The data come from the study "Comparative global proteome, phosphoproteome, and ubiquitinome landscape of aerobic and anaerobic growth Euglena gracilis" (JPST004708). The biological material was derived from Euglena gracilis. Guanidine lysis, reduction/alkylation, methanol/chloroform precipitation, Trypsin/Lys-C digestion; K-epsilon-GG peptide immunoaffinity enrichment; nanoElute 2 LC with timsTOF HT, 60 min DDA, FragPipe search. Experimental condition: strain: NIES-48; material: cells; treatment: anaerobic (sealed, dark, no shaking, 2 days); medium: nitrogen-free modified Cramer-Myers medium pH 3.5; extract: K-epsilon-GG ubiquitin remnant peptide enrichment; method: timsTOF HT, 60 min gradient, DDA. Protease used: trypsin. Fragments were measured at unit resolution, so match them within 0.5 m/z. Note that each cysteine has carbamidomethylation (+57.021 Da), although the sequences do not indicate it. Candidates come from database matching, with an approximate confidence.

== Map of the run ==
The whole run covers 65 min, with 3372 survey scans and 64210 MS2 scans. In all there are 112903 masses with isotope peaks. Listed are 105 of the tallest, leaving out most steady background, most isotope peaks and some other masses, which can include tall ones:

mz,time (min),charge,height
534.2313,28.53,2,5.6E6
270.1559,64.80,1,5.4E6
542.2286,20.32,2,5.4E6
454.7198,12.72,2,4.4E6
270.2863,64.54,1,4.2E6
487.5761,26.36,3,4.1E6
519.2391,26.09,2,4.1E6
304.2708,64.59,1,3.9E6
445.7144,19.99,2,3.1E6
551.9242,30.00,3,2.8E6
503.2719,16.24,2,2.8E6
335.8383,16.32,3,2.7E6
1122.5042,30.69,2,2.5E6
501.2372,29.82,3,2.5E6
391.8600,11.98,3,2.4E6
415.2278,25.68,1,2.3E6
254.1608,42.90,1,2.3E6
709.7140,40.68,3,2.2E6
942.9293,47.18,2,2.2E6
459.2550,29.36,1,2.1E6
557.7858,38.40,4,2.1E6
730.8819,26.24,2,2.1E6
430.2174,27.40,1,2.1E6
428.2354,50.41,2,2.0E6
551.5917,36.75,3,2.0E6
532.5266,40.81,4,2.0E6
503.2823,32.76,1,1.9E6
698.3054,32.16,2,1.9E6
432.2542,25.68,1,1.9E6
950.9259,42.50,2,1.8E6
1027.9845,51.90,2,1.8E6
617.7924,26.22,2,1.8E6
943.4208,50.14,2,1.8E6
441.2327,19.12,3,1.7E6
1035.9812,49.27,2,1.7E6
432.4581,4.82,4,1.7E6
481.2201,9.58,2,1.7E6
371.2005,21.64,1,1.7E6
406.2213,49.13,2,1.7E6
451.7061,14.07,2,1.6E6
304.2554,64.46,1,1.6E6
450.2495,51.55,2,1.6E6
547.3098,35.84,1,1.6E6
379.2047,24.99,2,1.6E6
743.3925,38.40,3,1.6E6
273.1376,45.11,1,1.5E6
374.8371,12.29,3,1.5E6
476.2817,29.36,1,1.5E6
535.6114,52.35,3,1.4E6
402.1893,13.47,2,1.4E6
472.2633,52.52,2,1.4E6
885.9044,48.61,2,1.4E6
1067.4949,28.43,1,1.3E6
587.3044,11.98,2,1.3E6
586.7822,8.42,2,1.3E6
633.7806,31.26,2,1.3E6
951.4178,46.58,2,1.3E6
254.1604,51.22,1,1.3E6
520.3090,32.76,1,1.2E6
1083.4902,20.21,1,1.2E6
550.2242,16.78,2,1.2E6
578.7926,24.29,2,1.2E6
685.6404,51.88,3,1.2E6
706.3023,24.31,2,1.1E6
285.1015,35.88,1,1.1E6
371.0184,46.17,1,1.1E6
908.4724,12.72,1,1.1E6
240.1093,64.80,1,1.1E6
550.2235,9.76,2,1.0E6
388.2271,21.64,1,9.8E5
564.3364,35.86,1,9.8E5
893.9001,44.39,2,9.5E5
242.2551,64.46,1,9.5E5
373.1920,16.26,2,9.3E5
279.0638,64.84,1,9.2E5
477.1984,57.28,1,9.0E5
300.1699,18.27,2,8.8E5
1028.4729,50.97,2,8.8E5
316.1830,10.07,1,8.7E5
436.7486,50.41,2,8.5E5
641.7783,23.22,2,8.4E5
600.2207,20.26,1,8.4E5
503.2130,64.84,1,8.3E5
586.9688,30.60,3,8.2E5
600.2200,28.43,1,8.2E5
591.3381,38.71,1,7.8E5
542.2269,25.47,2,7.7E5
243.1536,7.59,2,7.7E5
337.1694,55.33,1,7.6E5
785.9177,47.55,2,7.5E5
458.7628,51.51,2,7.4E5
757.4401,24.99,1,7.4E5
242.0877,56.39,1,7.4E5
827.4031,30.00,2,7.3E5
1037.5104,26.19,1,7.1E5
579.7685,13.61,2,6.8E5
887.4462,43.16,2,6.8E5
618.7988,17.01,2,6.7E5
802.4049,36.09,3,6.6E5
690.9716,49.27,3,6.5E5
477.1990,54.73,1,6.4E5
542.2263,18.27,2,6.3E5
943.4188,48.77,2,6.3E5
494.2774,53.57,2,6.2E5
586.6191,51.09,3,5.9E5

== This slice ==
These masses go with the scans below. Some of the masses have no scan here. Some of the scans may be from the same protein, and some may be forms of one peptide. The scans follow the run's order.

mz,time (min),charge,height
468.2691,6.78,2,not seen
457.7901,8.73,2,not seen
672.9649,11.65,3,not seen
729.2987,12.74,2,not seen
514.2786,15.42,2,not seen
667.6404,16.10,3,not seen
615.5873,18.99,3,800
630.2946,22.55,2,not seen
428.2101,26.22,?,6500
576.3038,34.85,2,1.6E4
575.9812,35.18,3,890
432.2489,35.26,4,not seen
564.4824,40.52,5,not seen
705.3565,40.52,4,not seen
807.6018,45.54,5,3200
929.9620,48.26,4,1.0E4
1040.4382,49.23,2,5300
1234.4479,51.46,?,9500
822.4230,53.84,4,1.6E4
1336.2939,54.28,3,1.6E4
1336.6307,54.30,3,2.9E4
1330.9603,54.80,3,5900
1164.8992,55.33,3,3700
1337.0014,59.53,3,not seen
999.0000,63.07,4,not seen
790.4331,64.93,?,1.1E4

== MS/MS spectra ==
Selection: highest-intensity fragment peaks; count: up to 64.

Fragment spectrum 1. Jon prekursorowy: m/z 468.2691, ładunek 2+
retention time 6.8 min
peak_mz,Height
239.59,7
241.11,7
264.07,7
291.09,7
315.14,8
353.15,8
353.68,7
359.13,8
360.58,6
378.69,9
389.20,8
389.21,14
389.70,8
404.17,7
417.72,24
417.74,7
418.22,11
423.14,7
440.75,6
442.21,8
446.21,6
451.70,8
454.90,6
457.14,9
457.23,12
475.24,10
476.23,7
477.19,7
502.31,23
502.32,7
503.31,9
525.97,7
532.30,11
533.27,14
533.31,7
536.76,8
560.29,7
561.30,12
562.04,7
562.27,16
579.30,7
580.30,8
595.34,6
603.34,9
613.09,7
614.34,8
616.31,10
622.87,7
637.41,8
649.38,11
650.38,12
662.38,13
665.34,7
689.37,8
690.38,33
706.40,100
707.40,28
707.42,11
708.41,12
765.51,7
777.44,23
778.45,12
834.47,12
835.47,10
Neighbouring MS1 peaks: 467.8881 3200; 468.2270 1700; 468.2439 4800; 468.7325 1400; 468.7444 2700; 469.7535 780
ID: TGAGFKAGVK
Assignment confidence: very high
Source protein: Ribulose bisphosphate carboxylase large chain (rbcL, P00878, Euglena gracilis)
Assignments:
353.68	y(7) 2+
389.21	y(8) 2+
417.72	y(9) 2+
502.31	y(5)
562.27	b(6)
616.31	b(7)-NH3
649.38	y(6)
662.38	a(8)
689.37	y(7)-NH3
690.38	b(8)
706.40	y(7)
707.40	y(7) isotope
777.44	y(8)
778.45	y(8) isotope
834.47	y(9)

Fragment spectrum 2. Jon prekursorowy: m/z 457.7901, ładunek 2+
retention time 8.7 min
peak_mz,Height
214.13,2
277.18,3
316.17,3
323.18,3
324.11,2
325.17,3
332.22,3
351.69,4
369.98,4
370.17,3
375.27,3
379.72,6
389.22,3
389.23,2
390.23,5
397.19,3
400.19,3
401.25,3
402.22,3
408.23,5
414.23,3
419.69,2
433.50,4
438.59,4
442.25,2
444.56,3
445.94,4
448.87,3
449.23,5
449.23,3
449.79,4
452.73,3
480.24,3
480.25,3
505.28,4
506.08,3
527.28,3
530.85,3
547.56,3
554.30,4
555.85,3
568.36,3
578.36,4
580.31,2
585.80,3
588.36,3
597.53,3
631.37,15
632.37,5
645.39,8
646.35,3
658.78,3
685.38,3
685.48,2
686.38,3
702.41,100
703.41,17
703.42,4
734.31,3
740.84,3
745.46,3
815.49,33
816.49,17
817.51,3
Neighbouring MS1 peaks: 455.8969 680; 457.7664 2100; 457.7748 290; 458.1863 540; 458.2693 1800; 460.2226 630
ID: VLAK[GG]TLR
Assignment confidence: moderate
Source protein: Ribulose bisphosphate carboxylase large chain (rbcL, P00878, Euglena gracilis), if the peptide is right
Assignments:
389.22	y(3)
631.37	y(4)
632.37	y(4) isotope
702.41	y(5)
703.41	y(5) isotope
815.49	y(6)
816.49	y(6) isotope

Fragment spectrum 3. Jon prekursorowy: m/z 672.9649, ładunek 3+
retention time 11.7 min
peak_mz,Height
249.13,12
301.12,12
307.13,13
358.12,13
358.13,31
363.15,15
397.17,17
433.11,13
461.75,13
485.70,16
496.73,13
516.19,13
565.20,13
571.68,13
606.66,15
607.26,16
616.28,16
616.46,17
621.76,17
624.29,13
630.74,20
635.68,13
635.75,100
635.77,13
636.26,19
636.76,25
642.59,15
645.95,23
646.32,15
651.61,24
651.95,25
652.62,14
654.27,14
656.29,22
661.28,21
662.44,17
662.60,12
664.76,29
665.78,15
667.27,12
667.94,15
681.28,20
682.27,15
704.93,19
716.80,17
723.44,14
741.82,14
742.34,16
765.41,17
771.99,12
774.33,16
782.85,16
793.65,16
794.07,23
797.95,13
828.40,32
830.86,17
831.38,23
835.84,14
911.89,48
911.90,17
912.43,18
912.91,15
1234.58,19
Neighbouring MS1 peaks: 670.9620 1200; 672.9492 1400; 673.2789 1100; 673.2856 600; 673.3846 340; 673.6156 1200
ID: GHYLNATAGTCEEM[Oxidation]YKR
Assignment confidence: very high
Source protein: Ribulose bisphosphate carboxylase large chain (rbcL, P00878, Euglena gracilis)
Assignments:
358.13	b(3)
630.74	y(10) 2+
656.29	b(6)
667.27	precursor-H2O 3+
681.28	y(11) 2+
716.80	y(12) 2+
742.34	y(5)
828.40	b(8)
911.89	y(15) 2+

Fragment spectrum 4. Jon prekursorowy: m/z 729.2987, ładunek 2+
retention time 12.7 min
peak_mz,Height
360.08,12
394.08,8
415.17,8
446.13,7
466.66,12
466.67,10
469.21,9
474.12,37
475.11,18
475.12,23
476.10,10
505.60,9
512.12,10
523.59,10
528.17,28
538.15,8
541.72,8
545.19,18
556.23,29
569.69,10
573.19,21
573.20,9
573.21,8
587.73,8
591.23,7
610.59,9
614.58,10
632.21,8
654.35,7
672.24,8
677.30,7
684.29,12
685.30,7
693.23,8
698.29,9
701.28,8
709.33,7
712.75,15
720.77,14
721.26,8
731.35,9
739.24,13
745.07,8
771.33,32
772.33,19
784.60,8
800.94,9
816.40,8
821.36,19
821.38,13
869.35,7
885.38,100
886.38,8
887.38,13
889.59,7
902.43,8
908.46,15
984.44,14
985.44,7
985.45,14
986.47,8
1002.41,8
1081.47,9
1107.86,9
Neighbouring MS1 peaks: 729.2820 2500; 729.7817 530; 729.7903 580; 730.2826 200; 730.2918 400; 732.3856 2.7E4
ID: DDENVNSQSFM[Oxidation]R
Assignment confidence: very high
Source protein: Ribulose bisphosphate carboxylase large chain (rbcL, P00878, Euglena gracilis)
Assignments:
360.08	b(3)
446.13	a(4)
469.21	y(3)
474.12	b(4)
538.15	y(4)-H2O
545.19	a(5)
556.23	y(4)
573.19	b(5)
684.29	y(5)
771.33	y(6)
772.33	y(6) isotope
885.38	y(7)
886.38	y(7) isotope
902.43	b(8)
984.44	y(8)
985.44	y(8) isotope
1081.47	y(9)-NH3

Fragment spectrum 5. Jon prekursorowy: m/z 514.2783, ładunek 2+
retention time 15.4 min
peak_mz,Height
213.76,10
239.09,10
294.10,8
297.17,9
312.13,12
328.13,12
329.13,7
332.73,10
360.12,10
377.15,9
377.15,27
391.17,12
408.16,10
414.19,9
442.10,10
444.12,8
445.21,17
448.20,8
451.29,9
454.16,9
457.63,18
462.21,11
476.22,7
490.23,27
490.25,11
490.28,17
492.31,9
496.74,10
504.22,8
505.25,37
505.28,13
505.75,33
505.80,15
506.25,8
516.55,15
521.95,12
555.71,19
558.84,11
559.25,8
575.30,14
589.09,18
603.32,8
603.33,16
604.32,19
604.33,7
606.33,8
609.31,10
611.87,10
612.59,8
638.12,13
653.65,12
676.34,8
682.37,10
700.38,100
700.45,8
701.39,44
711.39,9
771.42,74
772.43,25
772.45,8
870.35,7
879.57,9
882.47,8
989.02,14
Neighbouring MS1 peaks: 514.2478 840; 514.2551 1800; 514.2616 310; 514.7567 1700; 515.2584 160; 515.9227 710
ID: QQAPLISDR
Assignment confidence: very high
Source protein: Cytochrome b559 subunit alpha (psbE, P05333, Euglena gracilis)
Assignments:
239.09	b(2)-H2O
328.13	b(3)
360.12	y(3)-NH3
377.15	y(3)
408.16	b(4)-NH3
490.23	y(4)
505.25	precursor-H2O 2+
603.33	y(5)
682.37	y(6)-H2O
700.38	y(6)
771.42	y(7)
772.43	y(7) isotope
882.47	y(8)-NH3

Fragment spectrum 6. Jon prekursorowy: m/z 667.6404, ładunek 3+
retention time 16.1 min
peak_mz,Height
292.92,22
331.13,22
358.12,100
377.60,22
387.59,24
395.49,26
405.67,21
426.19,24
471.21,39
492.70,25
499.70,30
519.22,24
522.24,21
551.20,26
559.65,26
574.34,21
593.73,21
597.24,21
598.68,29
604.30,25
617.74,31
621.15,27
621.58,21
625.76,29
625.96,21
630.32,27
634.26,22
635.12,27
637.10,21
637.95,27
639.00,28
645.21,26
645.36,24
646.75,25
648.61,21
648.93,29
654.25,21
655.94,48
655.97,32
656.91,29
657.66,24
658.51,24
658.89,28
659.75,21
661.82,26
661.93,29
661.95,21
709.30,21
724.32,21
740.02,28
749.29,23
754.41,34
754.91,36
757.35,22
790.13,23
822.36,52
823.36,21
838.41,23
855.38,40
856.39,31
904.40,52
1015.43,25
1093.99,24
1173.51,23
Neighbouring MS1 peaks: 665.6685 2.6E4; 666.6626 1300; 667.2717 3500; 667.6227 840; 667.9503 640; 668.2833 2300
ID: GHYLNATAGTCEEMYKR
Assignment confidence: very high
Source protein: Ribulose bisphosphate carboxylase large chain (rbcL, P00878, Euglena gracilis)
Assignments:
358.12	b(3)
405.67	b(8)-H2O 2+
471.21	b(4)
597.24	y(4)
661.93	precursor-H2O 3+
709.30	y(5)-NH3 or y(12) 2+
757.35	b(7)
822.36	y(14) 2+
855.38	y(6)
904.40	y(15) 2+
1015.43	y(7)
1173.51	y(9)

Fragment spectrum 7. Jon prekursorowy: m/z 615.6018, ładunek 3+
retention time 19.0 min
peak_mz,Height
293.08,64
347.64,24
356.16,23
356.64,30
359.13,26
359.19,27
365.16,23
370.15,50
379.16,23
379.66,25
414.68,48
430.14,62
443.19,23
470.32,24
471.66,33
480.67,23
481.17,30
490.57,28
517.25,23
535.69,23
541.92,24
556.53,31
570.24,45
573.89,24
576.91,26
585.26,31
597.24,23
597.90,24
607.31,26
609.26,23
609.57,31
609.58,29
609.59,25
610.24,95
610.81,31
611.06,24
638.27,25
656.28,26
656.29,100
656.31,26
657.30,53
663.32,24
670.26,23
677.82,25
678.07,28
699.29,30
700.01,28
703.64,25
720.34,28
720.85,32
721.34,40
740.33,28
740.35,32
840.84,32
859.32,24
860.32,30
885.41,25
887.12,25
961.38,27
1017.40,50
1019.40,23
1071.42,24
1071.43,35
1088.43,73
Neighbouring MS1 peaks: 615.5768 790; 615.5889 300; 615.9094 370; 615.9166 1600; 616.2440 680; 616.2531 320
Against scan 6, the neutral mass is about 156.12 Da lighter. Moved by the same mass: that scan's y(6) to 699.29 (y(5) here), y(7) to 859.32 (y(6) here), y(9) to 1017.40 (y(8) here).
ID: GHYLNATAGTCEEMYK
Assignment confidence: very high
Source protein: Ribulose bisphosphate carboxylase large chain (rbcL, P00878, Euglena gracilis)
Assignments:
293.08	b(5) 2+
379.16	b(7) 2+
414.68	b(8) 2+
430.14	y(6) 2+
443.19	b(9) 2+ or a(4)
480.67	y(7) 2+
570.24	y(4)
573.89	b(11) 2+
585.26	b(5)
609.57	precursor-H2O 3+
638.27	b(12) 2+ or b(6)-H2O
656.29	b(6)
699.29	y(5)
740.35	b(7)-NH3
840.84	b(15)-H2O 2+
859.32	y(6)
885.41	b(9)
1017.40	y(8)
1071.42	y(9)-NH3
1088.43	y(9)

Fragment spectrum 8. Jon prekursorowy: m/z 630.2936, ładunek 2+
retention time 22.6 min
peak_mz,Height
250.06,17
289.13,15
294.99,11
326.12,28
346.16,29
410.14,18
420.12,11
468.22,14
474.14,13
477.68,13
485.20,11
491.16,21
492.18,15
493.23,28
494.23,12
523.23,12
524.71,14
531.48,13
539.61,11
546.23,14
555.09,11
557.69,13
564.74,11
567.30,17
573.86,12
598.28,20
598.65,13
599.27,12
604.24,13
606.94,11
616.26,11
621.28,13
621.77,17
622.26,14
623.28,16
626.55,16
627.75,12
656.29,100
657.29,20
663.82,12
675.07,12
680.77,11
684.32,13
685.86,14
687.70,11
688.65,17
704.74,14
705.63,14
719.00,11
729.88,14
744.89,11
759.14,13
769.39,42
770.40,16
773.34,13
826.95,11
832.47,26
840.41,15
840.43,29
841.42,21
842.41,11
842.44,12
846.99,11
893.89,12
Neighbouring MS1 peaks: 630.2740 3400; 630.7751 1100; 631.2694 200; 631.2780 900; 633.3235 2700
ID: TGNM[Oxidation]ALYFGNR
Assignment confidence: very high
Source protein: Pyruvate dehydrogenase [NADP(+)], mitochondrial (PNO, Q94IN5, Euglena gracilis)
Assignments:
289.13	y(2)
346.16	y(3)
420.12	b(4)
474.14	b(5)-NH3
491.16	b(5)
493.23	y(4)
494.23	y(4) isotope
604.24	b(6)
621.28	precursor-H2O 2+
656.29	y(5)
657.29	y(5) isotope
769.39	y(6)
770.40	y(6) isotope
840.43	y(7)

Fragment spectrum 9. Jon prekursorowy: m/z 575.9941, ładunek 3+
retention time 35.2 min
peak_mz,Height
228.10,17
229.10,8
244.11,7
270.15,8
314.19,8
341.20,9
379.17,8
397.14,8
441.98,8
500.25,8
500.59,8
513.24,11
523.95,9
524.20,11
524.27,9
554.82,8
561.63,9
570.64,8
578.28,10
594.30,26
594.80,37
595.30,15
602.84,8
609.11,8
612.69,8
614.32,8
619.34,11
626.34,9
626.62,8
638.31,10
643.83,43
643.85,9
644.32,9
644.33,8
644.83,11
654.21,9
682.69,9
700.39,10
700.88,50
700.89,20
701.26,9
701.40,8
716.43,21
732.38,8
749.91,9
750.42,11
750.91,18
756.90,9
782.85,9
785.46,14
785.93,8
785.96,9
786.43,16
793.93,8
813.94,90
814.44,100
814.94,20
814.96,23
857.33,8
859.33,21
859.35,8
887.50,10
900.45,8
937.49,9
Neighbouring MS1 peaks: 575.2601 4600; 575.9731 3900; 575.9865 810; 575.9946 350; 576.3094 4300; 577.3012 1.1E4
ID: VGAVLVHLYRPWSTK
Assignment confidence: very high
Source protein: Pyruvate dehydrogenase [NADP(+)], mitochondrial (PNO, Q94IN5, Euglena gracilis)
Assignments:
228.10	b(3)
524.20	y(13) 3+
554.82	b(10) 2+
594.80	y(9) 2+
643.83	y(10) 2+
700.88	y(11) 2+
749.91	y(12) 2+
785.46	y(13) 2+
814.44	y(14) 2+
937.49	y(7)

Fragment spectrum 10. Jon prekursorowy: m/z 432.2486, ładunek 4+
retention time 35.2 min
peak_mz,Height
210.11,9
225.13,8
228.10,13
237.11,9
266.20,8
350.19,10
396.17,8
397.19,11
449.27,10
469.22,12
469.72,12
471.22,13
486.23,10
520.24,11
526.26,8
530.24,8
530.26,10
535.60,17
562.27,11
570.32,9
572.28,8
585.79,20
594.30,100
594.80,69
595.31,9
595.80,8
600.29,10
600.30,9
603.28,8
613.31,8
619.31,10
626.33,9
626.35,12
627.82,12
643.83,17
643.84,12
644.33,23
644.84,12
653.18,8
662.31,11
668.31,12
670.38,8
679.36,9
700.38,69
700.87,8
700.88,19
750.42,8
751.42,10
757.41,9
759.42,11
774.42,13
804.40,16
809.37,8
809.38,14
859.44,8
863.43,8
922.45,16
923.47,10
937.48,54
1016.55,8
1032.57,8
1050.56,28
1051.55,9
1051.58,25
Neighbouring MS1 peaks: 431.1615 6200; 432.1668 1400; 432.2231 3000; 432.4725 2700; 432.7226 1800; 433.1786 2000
Same neutral mass as scan 9, at another charge and at about the same time. The peaks in common include scan 9's b(3), y(7), y(9) 2+ and y(11) 2+.
ID: VGAVLVHLYRPWSTK
Assignment confidence: very high
Source protein: Pyruvate dehydrogenase [NADP(+)], mitochondrial (PNO, Q94IN5, Euglena gracilis)
Assignments:
210.11	b(3)-H2O
228.10	b(3)
469.22	y(7) 2+
526.26	y(8) 2+
594.30	y(9) 2+
600.29	y(5)-H2O
603.28	b(11) 2+
644.33	y(10) 2+
700.38	y(11) 2+
750.42	y(12) 2+
757.41	y(6)-NH3
774.42	y(6)
937.48	y(7)
1032.57	y(8)-H2O
1050.56	y(8)
1051.55	y(8) isotope

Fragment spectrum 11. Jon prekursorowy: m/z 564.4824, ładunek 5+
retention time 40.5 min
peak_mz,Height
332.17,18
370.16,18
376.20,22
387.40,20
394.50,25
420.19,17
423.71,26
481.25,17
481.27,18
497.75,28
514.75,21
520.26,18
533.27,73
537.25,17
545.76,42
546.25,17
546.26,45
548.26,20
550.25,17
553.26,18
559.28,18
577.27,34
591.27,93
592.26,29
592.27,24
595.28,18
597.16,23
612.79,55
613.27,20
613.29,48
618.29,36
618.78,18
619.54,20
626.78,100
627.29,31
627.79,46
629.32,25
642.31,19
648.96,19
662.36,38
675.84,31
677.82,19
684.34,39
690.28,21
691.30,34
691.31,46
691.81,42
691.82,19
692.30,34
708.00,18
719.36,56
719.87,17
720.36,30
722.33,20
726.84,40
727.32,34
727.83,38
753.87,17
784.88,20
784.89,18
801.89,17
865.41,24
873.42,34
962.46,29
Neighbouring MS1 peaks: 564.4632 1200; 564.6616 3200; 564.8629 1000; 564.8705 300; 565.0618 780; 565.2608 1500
ID: WRDRFLFCAEAIYKAQTETGEVK
Assignment confidence: high
Source protein: Ribulose bisphosphate carboxylase large chain (rbcL, P00878, Euglena gracilis)
Assignments:
533.27	y(5)
577.27	b(13) 3+
591.27	b(8) 2+
627.29	y(11) 2+
662.36	y(6)
684.34	y(12) 2+
691.31	b(10) 2+
719.36	y(13) 2+
726.84	b(11) 2+
962.46	y(9)

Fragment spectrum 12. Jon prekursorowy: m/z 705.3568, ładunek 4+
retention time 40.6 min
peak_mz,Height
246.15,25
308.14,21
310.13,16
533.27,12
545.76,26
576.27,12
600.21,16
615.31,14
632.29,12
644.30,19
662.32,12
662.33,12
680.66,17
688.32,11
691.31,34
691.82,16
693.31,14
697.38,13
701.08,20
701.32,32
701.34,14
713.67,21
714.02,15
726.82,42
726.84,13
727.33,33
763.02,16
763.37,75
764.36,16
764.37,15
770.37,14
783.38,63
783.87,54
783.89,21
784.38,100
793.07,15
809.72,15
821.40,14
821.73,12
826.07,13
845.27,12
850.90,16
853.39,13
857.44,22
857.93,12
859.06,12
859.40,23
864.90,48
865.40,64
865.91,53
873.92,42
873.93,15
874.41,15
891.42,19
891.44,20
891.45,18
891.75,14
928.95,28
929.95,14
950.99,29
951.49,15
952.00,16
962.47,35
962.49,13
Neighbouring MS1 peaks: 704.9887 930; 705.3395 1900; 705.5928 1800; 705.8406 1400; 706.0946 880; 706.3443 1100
Same neutral mass as scan 11, in a different charge state and at about the same time. The peaks in common include scan 11's b(10) 2+, b(11) 2+, y(5), y(6) and y(9).
ID: WRDRFLFCAEAIYKAQTETGEVK
Assignment confidence: very high
Source protein: Ribulose bisphosphate carboxylase large chain (rbcL, P00878, Euglena gracilis)
Assignments:
246.15	y(2)
533.27	y(5)
644.30	y(6)-H2O
662.33	y(6)
691.31	b(10) 2+
701.08	precursor-H2O 4+
726.82	b(11) 2+
763.37	y(7)
764.36	y(7) isotope
783.38	b(12) 2+
784.38	y(14) 2+
857.44	b(6)-NH3
865.40	b(13) 2+
874.41	b(6)
891.44	y(8)
928.95	b(14) 2+
962.47	y(9)

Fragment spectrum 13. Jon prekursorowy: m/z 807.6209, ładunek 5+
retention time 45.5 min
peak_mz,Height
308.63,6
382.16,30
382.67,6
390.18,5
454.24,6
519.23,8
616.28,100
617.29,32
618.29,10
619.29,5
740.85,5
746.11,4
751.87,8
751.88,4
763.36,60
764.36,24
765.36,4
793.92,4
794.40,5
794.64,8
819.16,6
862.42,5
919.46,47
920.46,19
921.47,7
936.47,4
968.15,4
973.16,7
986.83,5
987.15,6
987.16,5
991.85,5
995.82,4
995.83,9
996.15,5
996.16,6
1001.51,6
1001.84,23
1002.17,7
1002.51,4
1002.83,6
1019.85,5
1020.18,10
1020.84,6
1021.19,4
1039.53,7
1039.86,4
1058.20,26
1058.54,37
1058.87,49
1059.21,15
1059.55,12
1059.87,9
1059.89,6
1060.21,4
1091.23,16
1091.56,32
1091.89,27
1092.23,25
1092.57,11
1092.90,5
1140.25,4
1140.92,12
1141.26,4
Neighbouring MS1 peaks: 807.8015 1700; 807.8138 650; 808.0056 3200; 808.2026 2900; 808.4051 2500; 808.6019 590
ID: ITPADHTRNFVTIRWKTDLSYQVGDSLGVFPENTR
Assignment confidence: high
Source protein: Pyruvate dehydrogenase [NADP(+)], mitochondrial (PNO, Q94IN5, Euglena gracilis)
Assignments:
382.16	y(6) 2+
390.18	y(3)
519.23	y(4)
616.28	y(5)
617.29	y(5) isotope
763.36	y(6)
764.36	y(6) isotope
862.42	y(7)
919.46	y(8)
920.46	y(8) isotope
1001.84	b(26) 3+
1058.54	b(28) 3+
1091.56	b(29) 3+

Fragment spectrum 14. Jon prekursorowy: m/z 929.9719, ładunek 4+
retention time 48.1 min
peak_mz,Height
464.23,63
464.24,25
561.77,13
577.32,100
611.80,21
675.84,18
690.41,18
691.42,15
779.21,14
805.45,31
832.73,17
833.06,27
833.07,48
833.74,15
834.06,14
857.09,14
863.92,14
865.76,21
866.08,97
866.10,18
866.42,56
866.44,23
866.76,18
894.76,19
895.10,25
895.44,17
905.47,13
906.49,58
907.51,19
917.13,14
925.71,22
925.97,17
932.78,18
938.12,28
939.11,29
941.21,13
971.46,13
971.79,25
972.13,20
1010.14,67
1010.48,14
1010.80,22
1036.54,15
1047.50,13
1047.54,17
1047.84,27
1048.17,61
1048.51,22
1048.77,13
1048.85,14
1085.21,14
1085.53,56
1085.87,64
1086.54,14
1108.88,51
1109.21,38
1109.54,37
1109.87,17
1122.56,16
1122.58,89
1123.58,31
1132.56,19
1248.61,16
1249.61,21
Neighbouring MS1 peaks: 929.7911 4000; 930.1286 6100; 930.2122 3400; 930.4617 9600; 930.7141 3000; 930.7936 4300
ID: TGAGFKAGVKDYRLTYYTPDYQVSETDILAAFR
Assignment confidence: high
Source protein: Ribulose bisphosphate carboxylase large chain (rbcL, P00878, Euglena gracilis)
Assignments:
464.23	y(4)
561.77	y(10) 2+
577.32	y(5)
690.41	y(6)
805.45	y(7)
833.07	b(22) 3+
866.08	b(23) 3+
906.49	y(8)
907.51	y(8) isotope
925.71	precursor-H2O 4+
1010.14	y(25) 3+ or b(27) 3+
1036.54	b(19)-H2O 2+
1085.53	b(29) 3+
1108.88	b(30) 3+
1122.58	y(10)
1123.58	y(10) isotope
1248.61	b(22) 2+

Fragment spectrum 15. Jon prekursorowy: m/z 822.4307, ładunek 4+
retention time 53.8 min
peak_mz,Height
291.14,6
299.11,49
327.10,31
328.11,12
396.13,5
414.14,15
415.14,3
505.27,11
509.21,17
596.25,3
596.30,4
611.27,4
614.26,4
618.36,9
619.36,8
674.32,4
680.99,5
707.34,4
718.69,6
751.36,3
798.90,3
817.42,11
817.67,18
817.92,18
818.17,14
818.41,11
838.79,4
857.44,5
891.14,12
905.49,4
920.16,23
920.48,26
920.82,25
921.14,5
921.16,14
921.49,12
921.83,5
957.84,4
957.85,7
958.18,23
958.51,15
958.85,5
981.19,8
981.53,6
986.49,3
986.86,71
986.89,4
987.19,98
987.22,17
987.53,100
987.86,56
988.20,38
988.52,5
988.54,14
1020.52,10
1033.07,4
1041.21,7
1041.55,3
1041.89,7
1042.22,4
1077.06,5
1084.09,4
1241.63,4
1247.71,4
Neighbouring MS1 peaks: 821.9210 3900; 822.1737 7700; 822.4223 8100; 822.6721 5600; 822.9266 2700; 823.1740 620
ID: YYSISSAPIHTPGEVHSLVLIDTWITLSGK with an M+2 precursor
Assignment confidence: very high
Source protein: Pyruvate dehydrogenase [NADP(+)], mitochondrial (PNO, Q94IN5, Euglena gracilis)
Assignments:
291.14	y(3)
299.11	a(2)
327.10	b(2)
396.13	b(3)-H2O
414.14	b(3)
415.14	b(3) isotope
505.27	y(5)
509.21	b(4)-H2O
596.30	b(5)-H2O
614.26	b(5)
618.36	y(6)
817.67	precursor-H2O 4+
905.49	y(8)
920.48	y(26) 3+
958.18	y(27) 3+
987.19	y(28) 3+
1020.52	y(9)
1033.07	y(19) 2+

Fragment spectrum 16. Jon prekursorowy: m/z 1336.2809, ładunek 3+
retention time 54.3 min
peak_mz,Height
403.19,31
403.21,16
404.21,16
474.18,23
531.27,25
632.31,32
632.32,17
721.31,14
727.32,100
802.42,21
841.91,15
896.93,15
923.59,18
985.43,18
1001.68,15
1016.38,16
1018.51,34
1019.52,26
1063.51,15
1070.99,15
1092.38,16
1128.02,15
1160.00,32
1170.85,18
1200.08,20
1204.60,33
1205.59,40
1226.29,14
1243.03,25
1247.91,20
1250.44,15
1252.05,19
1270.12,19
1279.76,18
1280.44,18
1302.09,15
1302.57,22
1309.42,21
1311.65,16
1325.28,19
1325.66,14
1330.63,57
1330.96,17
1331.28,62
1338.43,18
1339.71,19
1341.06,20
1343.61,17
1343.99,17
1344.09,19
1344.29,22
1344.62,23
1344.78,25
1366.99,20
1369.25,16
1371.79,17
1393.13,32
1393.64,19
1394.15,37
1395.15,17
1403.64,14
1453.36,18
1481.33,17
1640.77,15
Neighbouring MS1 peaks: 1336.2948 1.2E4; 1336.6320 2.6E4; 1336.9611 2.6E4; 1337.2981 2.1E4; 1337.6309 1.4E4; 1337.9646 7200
ID: M[Oxidation]TPQPGVPAEECGAAVAAESSTGTWTTVWTDGLTQLDR
Assignment confidence: high
Source protein: Ribulose bisphosphate carboxylase large chain (rbcL, P00878, Euglena gracilis)
Assignments:
403.19	y(3)
474.18	b(4)
531.27	y(4)
632.31	y(5)
727.32	b(7)
802.42	y(7)
896.93	y(15) 2+
985.43	b(20) 2+
1018.51	y(9)
1019.52	y(9) isotope
1063.51	y(19) 2+
1128.02	y(20) 2+
1204.60	y(10)
1302.09	b(26) 2+
1330.63	precursor-H2O 3+
1343.61	b(27)-H2O 2+
1393.13	b(28)-H2O 2+
1640.77	y(31) 2+

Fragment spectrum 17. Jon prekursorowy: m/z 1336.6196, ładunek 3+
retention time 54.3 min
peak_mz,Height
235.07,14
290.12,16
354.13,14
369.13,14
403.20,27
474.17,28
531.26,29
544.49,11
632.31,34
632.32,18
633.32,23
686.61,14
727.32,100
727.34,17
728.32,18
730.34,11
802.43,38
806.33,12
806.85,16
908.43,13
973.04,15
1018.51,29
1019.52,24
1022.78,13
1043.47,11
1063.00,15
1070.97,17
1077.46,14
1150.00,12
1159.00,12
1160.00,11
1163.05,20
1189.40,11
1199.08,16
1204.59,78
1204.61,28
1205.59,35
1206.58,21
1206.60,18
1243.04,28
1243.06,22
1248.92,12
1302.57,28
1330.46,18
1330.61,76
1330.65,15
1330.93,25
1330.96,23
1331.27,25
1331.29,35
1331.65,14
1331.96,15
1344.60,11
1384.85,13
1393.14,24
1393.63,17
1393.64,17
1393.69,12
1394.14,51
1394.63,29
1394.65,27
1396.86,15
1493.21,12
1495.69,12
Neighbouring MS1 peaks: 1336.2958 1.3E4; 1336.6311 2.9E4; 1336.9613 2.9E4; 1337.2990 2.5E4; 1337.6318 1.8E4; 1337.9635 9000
ID: M[Oxidation]TPQPGVPAEECGAAVAAESSTGTWTTVWTDGLTQLDR with an M+1 precursor
Assignment confidence: high
Source protein: Ribulose bisphosphate carboxylase large chain (rbcL, P00878, Euglena gracilis)
Assignments:
290.12	y(2)
403.20	y(3)
474.17	b(4)
531.26	y(4)
632.31	y(5)
727.32	b(7)
802.43	y(7)
806.33	b(8)-H2O or b(16) 2+
1018.51	y(9)
1019.52	y(9) isotope
1063.00	y(19) 2+
1159.00	b(24) 2+
1163.05	y(21) 2+
1204.59	y(10)
1330.61	precursor-H2O 3+
1393.14	b(28)-H2O 2+

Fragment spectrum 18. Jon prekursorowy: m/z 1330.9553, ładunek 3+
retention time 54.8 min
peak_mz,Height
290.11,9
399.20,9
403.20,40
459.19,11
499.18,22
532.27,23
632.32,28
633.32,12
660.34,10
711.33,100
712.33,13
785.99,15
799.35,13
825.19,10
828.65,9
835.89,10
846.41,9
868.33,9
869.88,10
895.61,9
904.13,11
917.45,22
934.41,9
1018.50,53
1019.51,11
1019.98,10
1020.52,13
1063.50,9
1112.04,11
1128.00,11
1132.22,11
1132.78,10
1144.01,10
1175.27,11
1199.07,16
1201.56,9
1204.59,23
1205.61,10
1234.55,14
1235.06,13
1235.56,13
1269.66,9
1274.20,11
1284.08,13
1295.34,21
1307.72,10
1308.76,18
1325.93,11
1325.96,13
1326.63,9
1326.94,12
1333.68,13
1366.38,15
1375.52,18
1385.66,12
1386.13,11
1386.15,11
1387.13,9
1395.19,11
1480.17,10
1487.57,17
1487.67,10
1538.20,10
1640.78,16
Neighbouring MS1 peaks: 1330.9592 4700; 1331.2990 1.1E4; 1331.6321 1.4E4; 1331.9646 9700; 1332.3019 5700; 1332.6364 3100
Compared with scan 16, this peptide measures about 15.98 Da lighter. The peaks in common include scan 16's y(3), y(5), y(9), y(10), y(19) 2+, y(20) 2+ and y(31) 2+. Moved by the same mass: scan 16's b(7) to 711.33.
ID: MTPQPGVPAEECGAAVAAESSTGTWTTVWTDGLTQLDR
Assignment confidence: high
Source protein: Ribulose bisphosphate carboxylase large chain (rbcL, P00878, Euglena gracilis)
Assignments:
290.11	y(2)
403.20	y(3)
459.19	y(8) 2+
632.32	y(5)
633.32	y(5) isotope
711.33	b(7)
712.33	b(7) isotope
846.41	y(14) 2+
917.45	y(8)
934.41	b(19) 2+
1018.50	y(9)
1019.51	y(9) isotope
1063.50	y(19) 2+
1128.00	y(20) 2+
1199.07	y(22) 2+
1204.59	y(10)
1205.61	y(10) isotope
1234.55	b(25)-H2O 2+
1284.08	y(24) 2+
1487.67	b(29) 2+ or y(13)-H2O
1538.20	b(30) 2+
1640.78	y(31) 2+

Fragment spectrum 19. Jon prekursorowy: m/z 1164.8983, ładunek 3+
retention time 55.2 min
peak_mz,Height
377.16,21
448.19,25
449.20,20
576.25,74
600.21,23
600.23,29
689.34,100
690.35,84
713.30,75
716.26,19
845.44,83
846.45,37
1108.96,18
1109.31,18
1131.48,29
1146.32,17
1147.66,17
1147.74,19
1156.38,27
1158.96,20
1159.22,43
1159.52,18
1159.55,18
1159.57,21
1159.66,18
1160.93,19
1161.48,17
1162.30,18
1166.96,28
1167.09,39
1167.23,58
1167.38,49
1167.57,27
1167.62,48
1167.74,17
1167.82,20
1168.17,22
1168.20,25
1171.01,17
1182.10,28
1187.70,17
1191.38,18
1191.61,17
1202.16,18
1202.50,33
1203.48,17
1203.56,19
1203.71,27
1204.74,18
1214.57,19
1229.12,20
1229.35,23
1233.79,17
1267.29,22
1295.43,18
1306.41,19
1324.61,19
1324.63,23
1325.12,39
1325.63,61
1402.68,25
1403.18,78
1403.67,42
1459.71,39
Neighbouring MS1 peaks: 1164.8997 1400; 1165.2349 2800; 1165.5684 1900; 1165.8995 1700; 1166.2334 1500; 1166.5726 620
ID: ASFAAQIGVPIIMHDYLTGGFTANTSLAM[Oxidation]YCR
Assignment confidence: high
Source protein: Ribulose bisphosphate carboxylase large chain (rbcL, P00878, Euglena gracilis)
Assignments:
377.16	b(4)
448.19	b(5)
576.25	b(6)
689.34	b(7)
716.26	y(5)
845.44	b(9)
846.45	b(9) isotope
1131.48	y(9)
1146.32	b(22) 2+
1159.22	precursor-H2O 3+
1182.10	b(23) 2+
1202.50	y(10)
1203.48	y(10) isotope
1325.12	y(23) 2+
1402.68	y(25) 2+

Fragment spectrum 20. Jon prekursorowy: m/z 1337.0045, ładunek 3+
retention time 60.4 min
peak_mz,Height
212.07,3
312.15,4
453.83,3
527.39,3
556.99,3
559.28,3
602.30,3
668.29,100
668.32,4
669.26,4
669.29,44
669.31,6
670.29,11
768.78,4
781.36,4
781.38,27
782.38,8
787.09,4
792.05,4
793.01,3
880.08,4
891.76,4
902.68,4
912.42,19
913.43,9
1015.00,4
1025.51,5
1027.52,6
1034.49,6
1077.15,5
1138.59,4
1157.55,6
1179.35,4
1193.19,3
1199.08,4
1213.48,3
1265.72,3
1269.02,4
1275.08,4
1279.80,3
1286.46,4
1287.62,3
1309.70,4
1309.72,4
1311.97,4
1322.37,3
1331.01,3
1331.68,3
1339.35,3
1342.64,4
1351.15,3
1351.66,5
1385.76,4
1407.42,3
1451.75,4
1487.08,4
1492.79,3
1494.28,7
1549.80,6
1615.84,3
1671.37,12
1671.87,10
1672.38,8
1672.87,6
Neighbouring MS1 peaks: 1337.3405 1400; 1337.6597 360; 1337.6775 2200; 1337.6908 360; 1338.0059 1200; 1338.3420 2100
ID: EM[Oxidation]QSEAGAAGALHGALAAGAIATTFTASQGLLLMIPNM[Oxidation]YK
Assignment confidence: high
Source protein: Pyruvate dehydrogenase [NADP(+)], mitochondrial (PNO, Q94IN5, Euglena gracilis)
Assignments:
668.29	y(5)
781.38	y(6)
782.38	y(6) isotope
912.42	y(7)
913.43	y(7) isotope
1025.51	y(8)
1138.59	y(9)
1157.55	b(25) 2+
1179.35	y(22) 2+
1351.15	b(29) 2+
1671.37	b(35) 2+

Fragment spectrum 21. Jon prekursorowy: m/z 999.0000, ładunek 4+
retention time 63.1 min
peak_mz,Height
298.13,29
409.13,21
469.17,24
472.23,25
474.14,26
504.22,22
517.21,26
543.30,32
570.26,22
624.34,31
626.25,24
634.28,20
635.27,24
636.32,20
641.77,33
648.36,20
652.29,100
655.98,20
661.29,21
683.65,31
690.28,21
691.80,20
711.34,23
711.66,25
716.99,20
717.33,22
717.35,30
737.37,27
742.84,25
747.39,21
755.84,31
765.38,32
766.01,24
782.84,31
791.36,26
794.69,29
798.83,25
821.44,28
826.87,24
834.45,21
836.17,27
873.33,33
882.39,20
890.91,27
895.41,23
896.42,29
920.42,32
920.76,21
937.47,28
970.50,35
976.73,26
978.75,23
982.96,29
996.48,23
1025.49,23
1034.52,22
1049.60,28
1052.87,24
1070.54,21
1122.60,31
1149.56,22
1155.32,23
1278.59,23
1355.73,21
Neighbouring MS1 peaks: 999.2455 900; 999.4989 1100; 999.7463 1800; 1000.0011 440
Compared with scan 20, this peptide measures about 16.02 Da lighter. Moved by the same mass: scan 20's y(5) to 652.29, y(6) to 765.38, y(7) to 896.42, y(9) to 1122.60.
ID: EM[Oxidation]QSEAGAAGALHGALAAGAIATTFTASQGLLLMIPNMYK
Assignment confidence: high
Source protein: Pyruvate dehydrogenase [NADP(+)], mitochondrial (PNO, Q94IN5, Euglena gracilis)
Assignments:
474.14	b(4)-H2O
634.28	y(5)-H2O
635.27	y(5)-NH3 or b(13) 2+
652.29	y(5)
747.39	y(6)-H2O
755.84	b(16) 2+
765.38	y(6)
791.36	b(17) 2+
826.87	b(18) 2+
873.33	b(9)-H2O
890.91	b(20) 2+
896.42	y(7)
982.96	b(22) 2+
1122.60	y(9)

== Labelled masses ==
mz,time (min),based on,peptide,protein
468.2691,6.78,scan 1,TGAGFKAGVK,rbcL
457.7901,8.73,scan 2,VLAK[GG]TLR (uncertain),"rbcL, if the peptide is right"
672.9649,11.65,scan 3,GHYLNATAGTCEEM[Oxidation]YKR,rbcL
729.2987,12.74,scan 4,DDENVNSQSFM[Oxidation]R,rbcL
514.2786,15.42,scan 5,QQAPLISDR,psbE
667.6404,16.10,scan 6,GHYLNATAGTCEEMYKR,rbcL
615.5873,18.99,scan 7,GHYLNATAGTCEEMYK,rbcL
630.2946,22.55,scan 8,TGNM[Oxidation]ALYFGNR,PNO
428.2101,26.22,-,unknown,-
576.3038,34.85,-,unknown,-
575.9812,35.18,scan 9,VGAVLVHLYRPWSTK,PNO
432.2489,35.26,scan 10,VGAVLVHLYRPWSTK,PNO
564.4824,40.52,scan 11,WRDRFLFCAEAIYKAQTETGEVK,rbcL
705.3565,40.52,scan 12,WRDRFLFCAEAIYKAQTETGEVK,rbcL
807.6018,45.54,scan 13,ITPADHTRNFVTIRWKTDLSYQVGDSLGVFPENTR,PNO
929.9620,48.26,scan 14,TGAGFKAGVKDYRLTYYTPDYQVSETDILAAFR,rbcL
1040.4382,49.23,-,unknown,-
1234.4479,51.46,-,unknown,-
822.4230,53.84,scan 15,YYSISSAPIHTPGEVHSLVLIDTWITLSGK with an M+2 precursor,PNO
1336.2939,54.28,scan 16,M[Oxidation]TPQPGVPAEECGAAVAAESSTGTWTTVWTDGLTQLDR,rbcL
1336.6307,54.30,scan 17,M[Oxidation]TPQPGVPAEECGAAVAAESSTGTWTTVWTDGLTQLDR with an M+1 precursor,rbcL
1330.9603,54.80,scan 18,MTPQPGVPAEECGAAVAAESSTGTWTTVWTDGLTQLDR,rbcL
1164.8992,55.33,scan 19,ASFAAQIGVPIIMHDYLTGGFTANTSLAM[Oxidation]YCR,rbcL
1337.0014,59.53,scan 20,EM[Oxidation]QSEAGAAGALHGALAAGAIATTFTASQGLLLMIPNM[Oxidation]YK,PNO
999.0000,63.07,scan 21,EM[Oxidation]QSEAGAAGALHGALAAGAIATTFTASQGLLLMIPNMYK,PNO
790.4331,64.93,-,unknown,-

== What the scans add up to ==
- Scans 1, 3, 4, 6, 7, 11, 12, 14, 16, 17, 18 and 19: 8 peptides of Ribulose bisphosphate carboxylase large chain (rbcL, P00878, Euglena gracilis). These scans cover residues 9-79 and 202-285 of its 475 residues. Scan 2 may belong here too.
- Scans 8, 9, 10, 13, 15, 20 and 21: 5 peptides of Pyruvate dehydrogenase [NADP(+)], mitochondrial (PNO, Q94IN5, Euglena gracilis). These scans cover residues 124-163, 361-375, 1438-1472, 1589-1618 and 1684-1694 of its 1803 residues.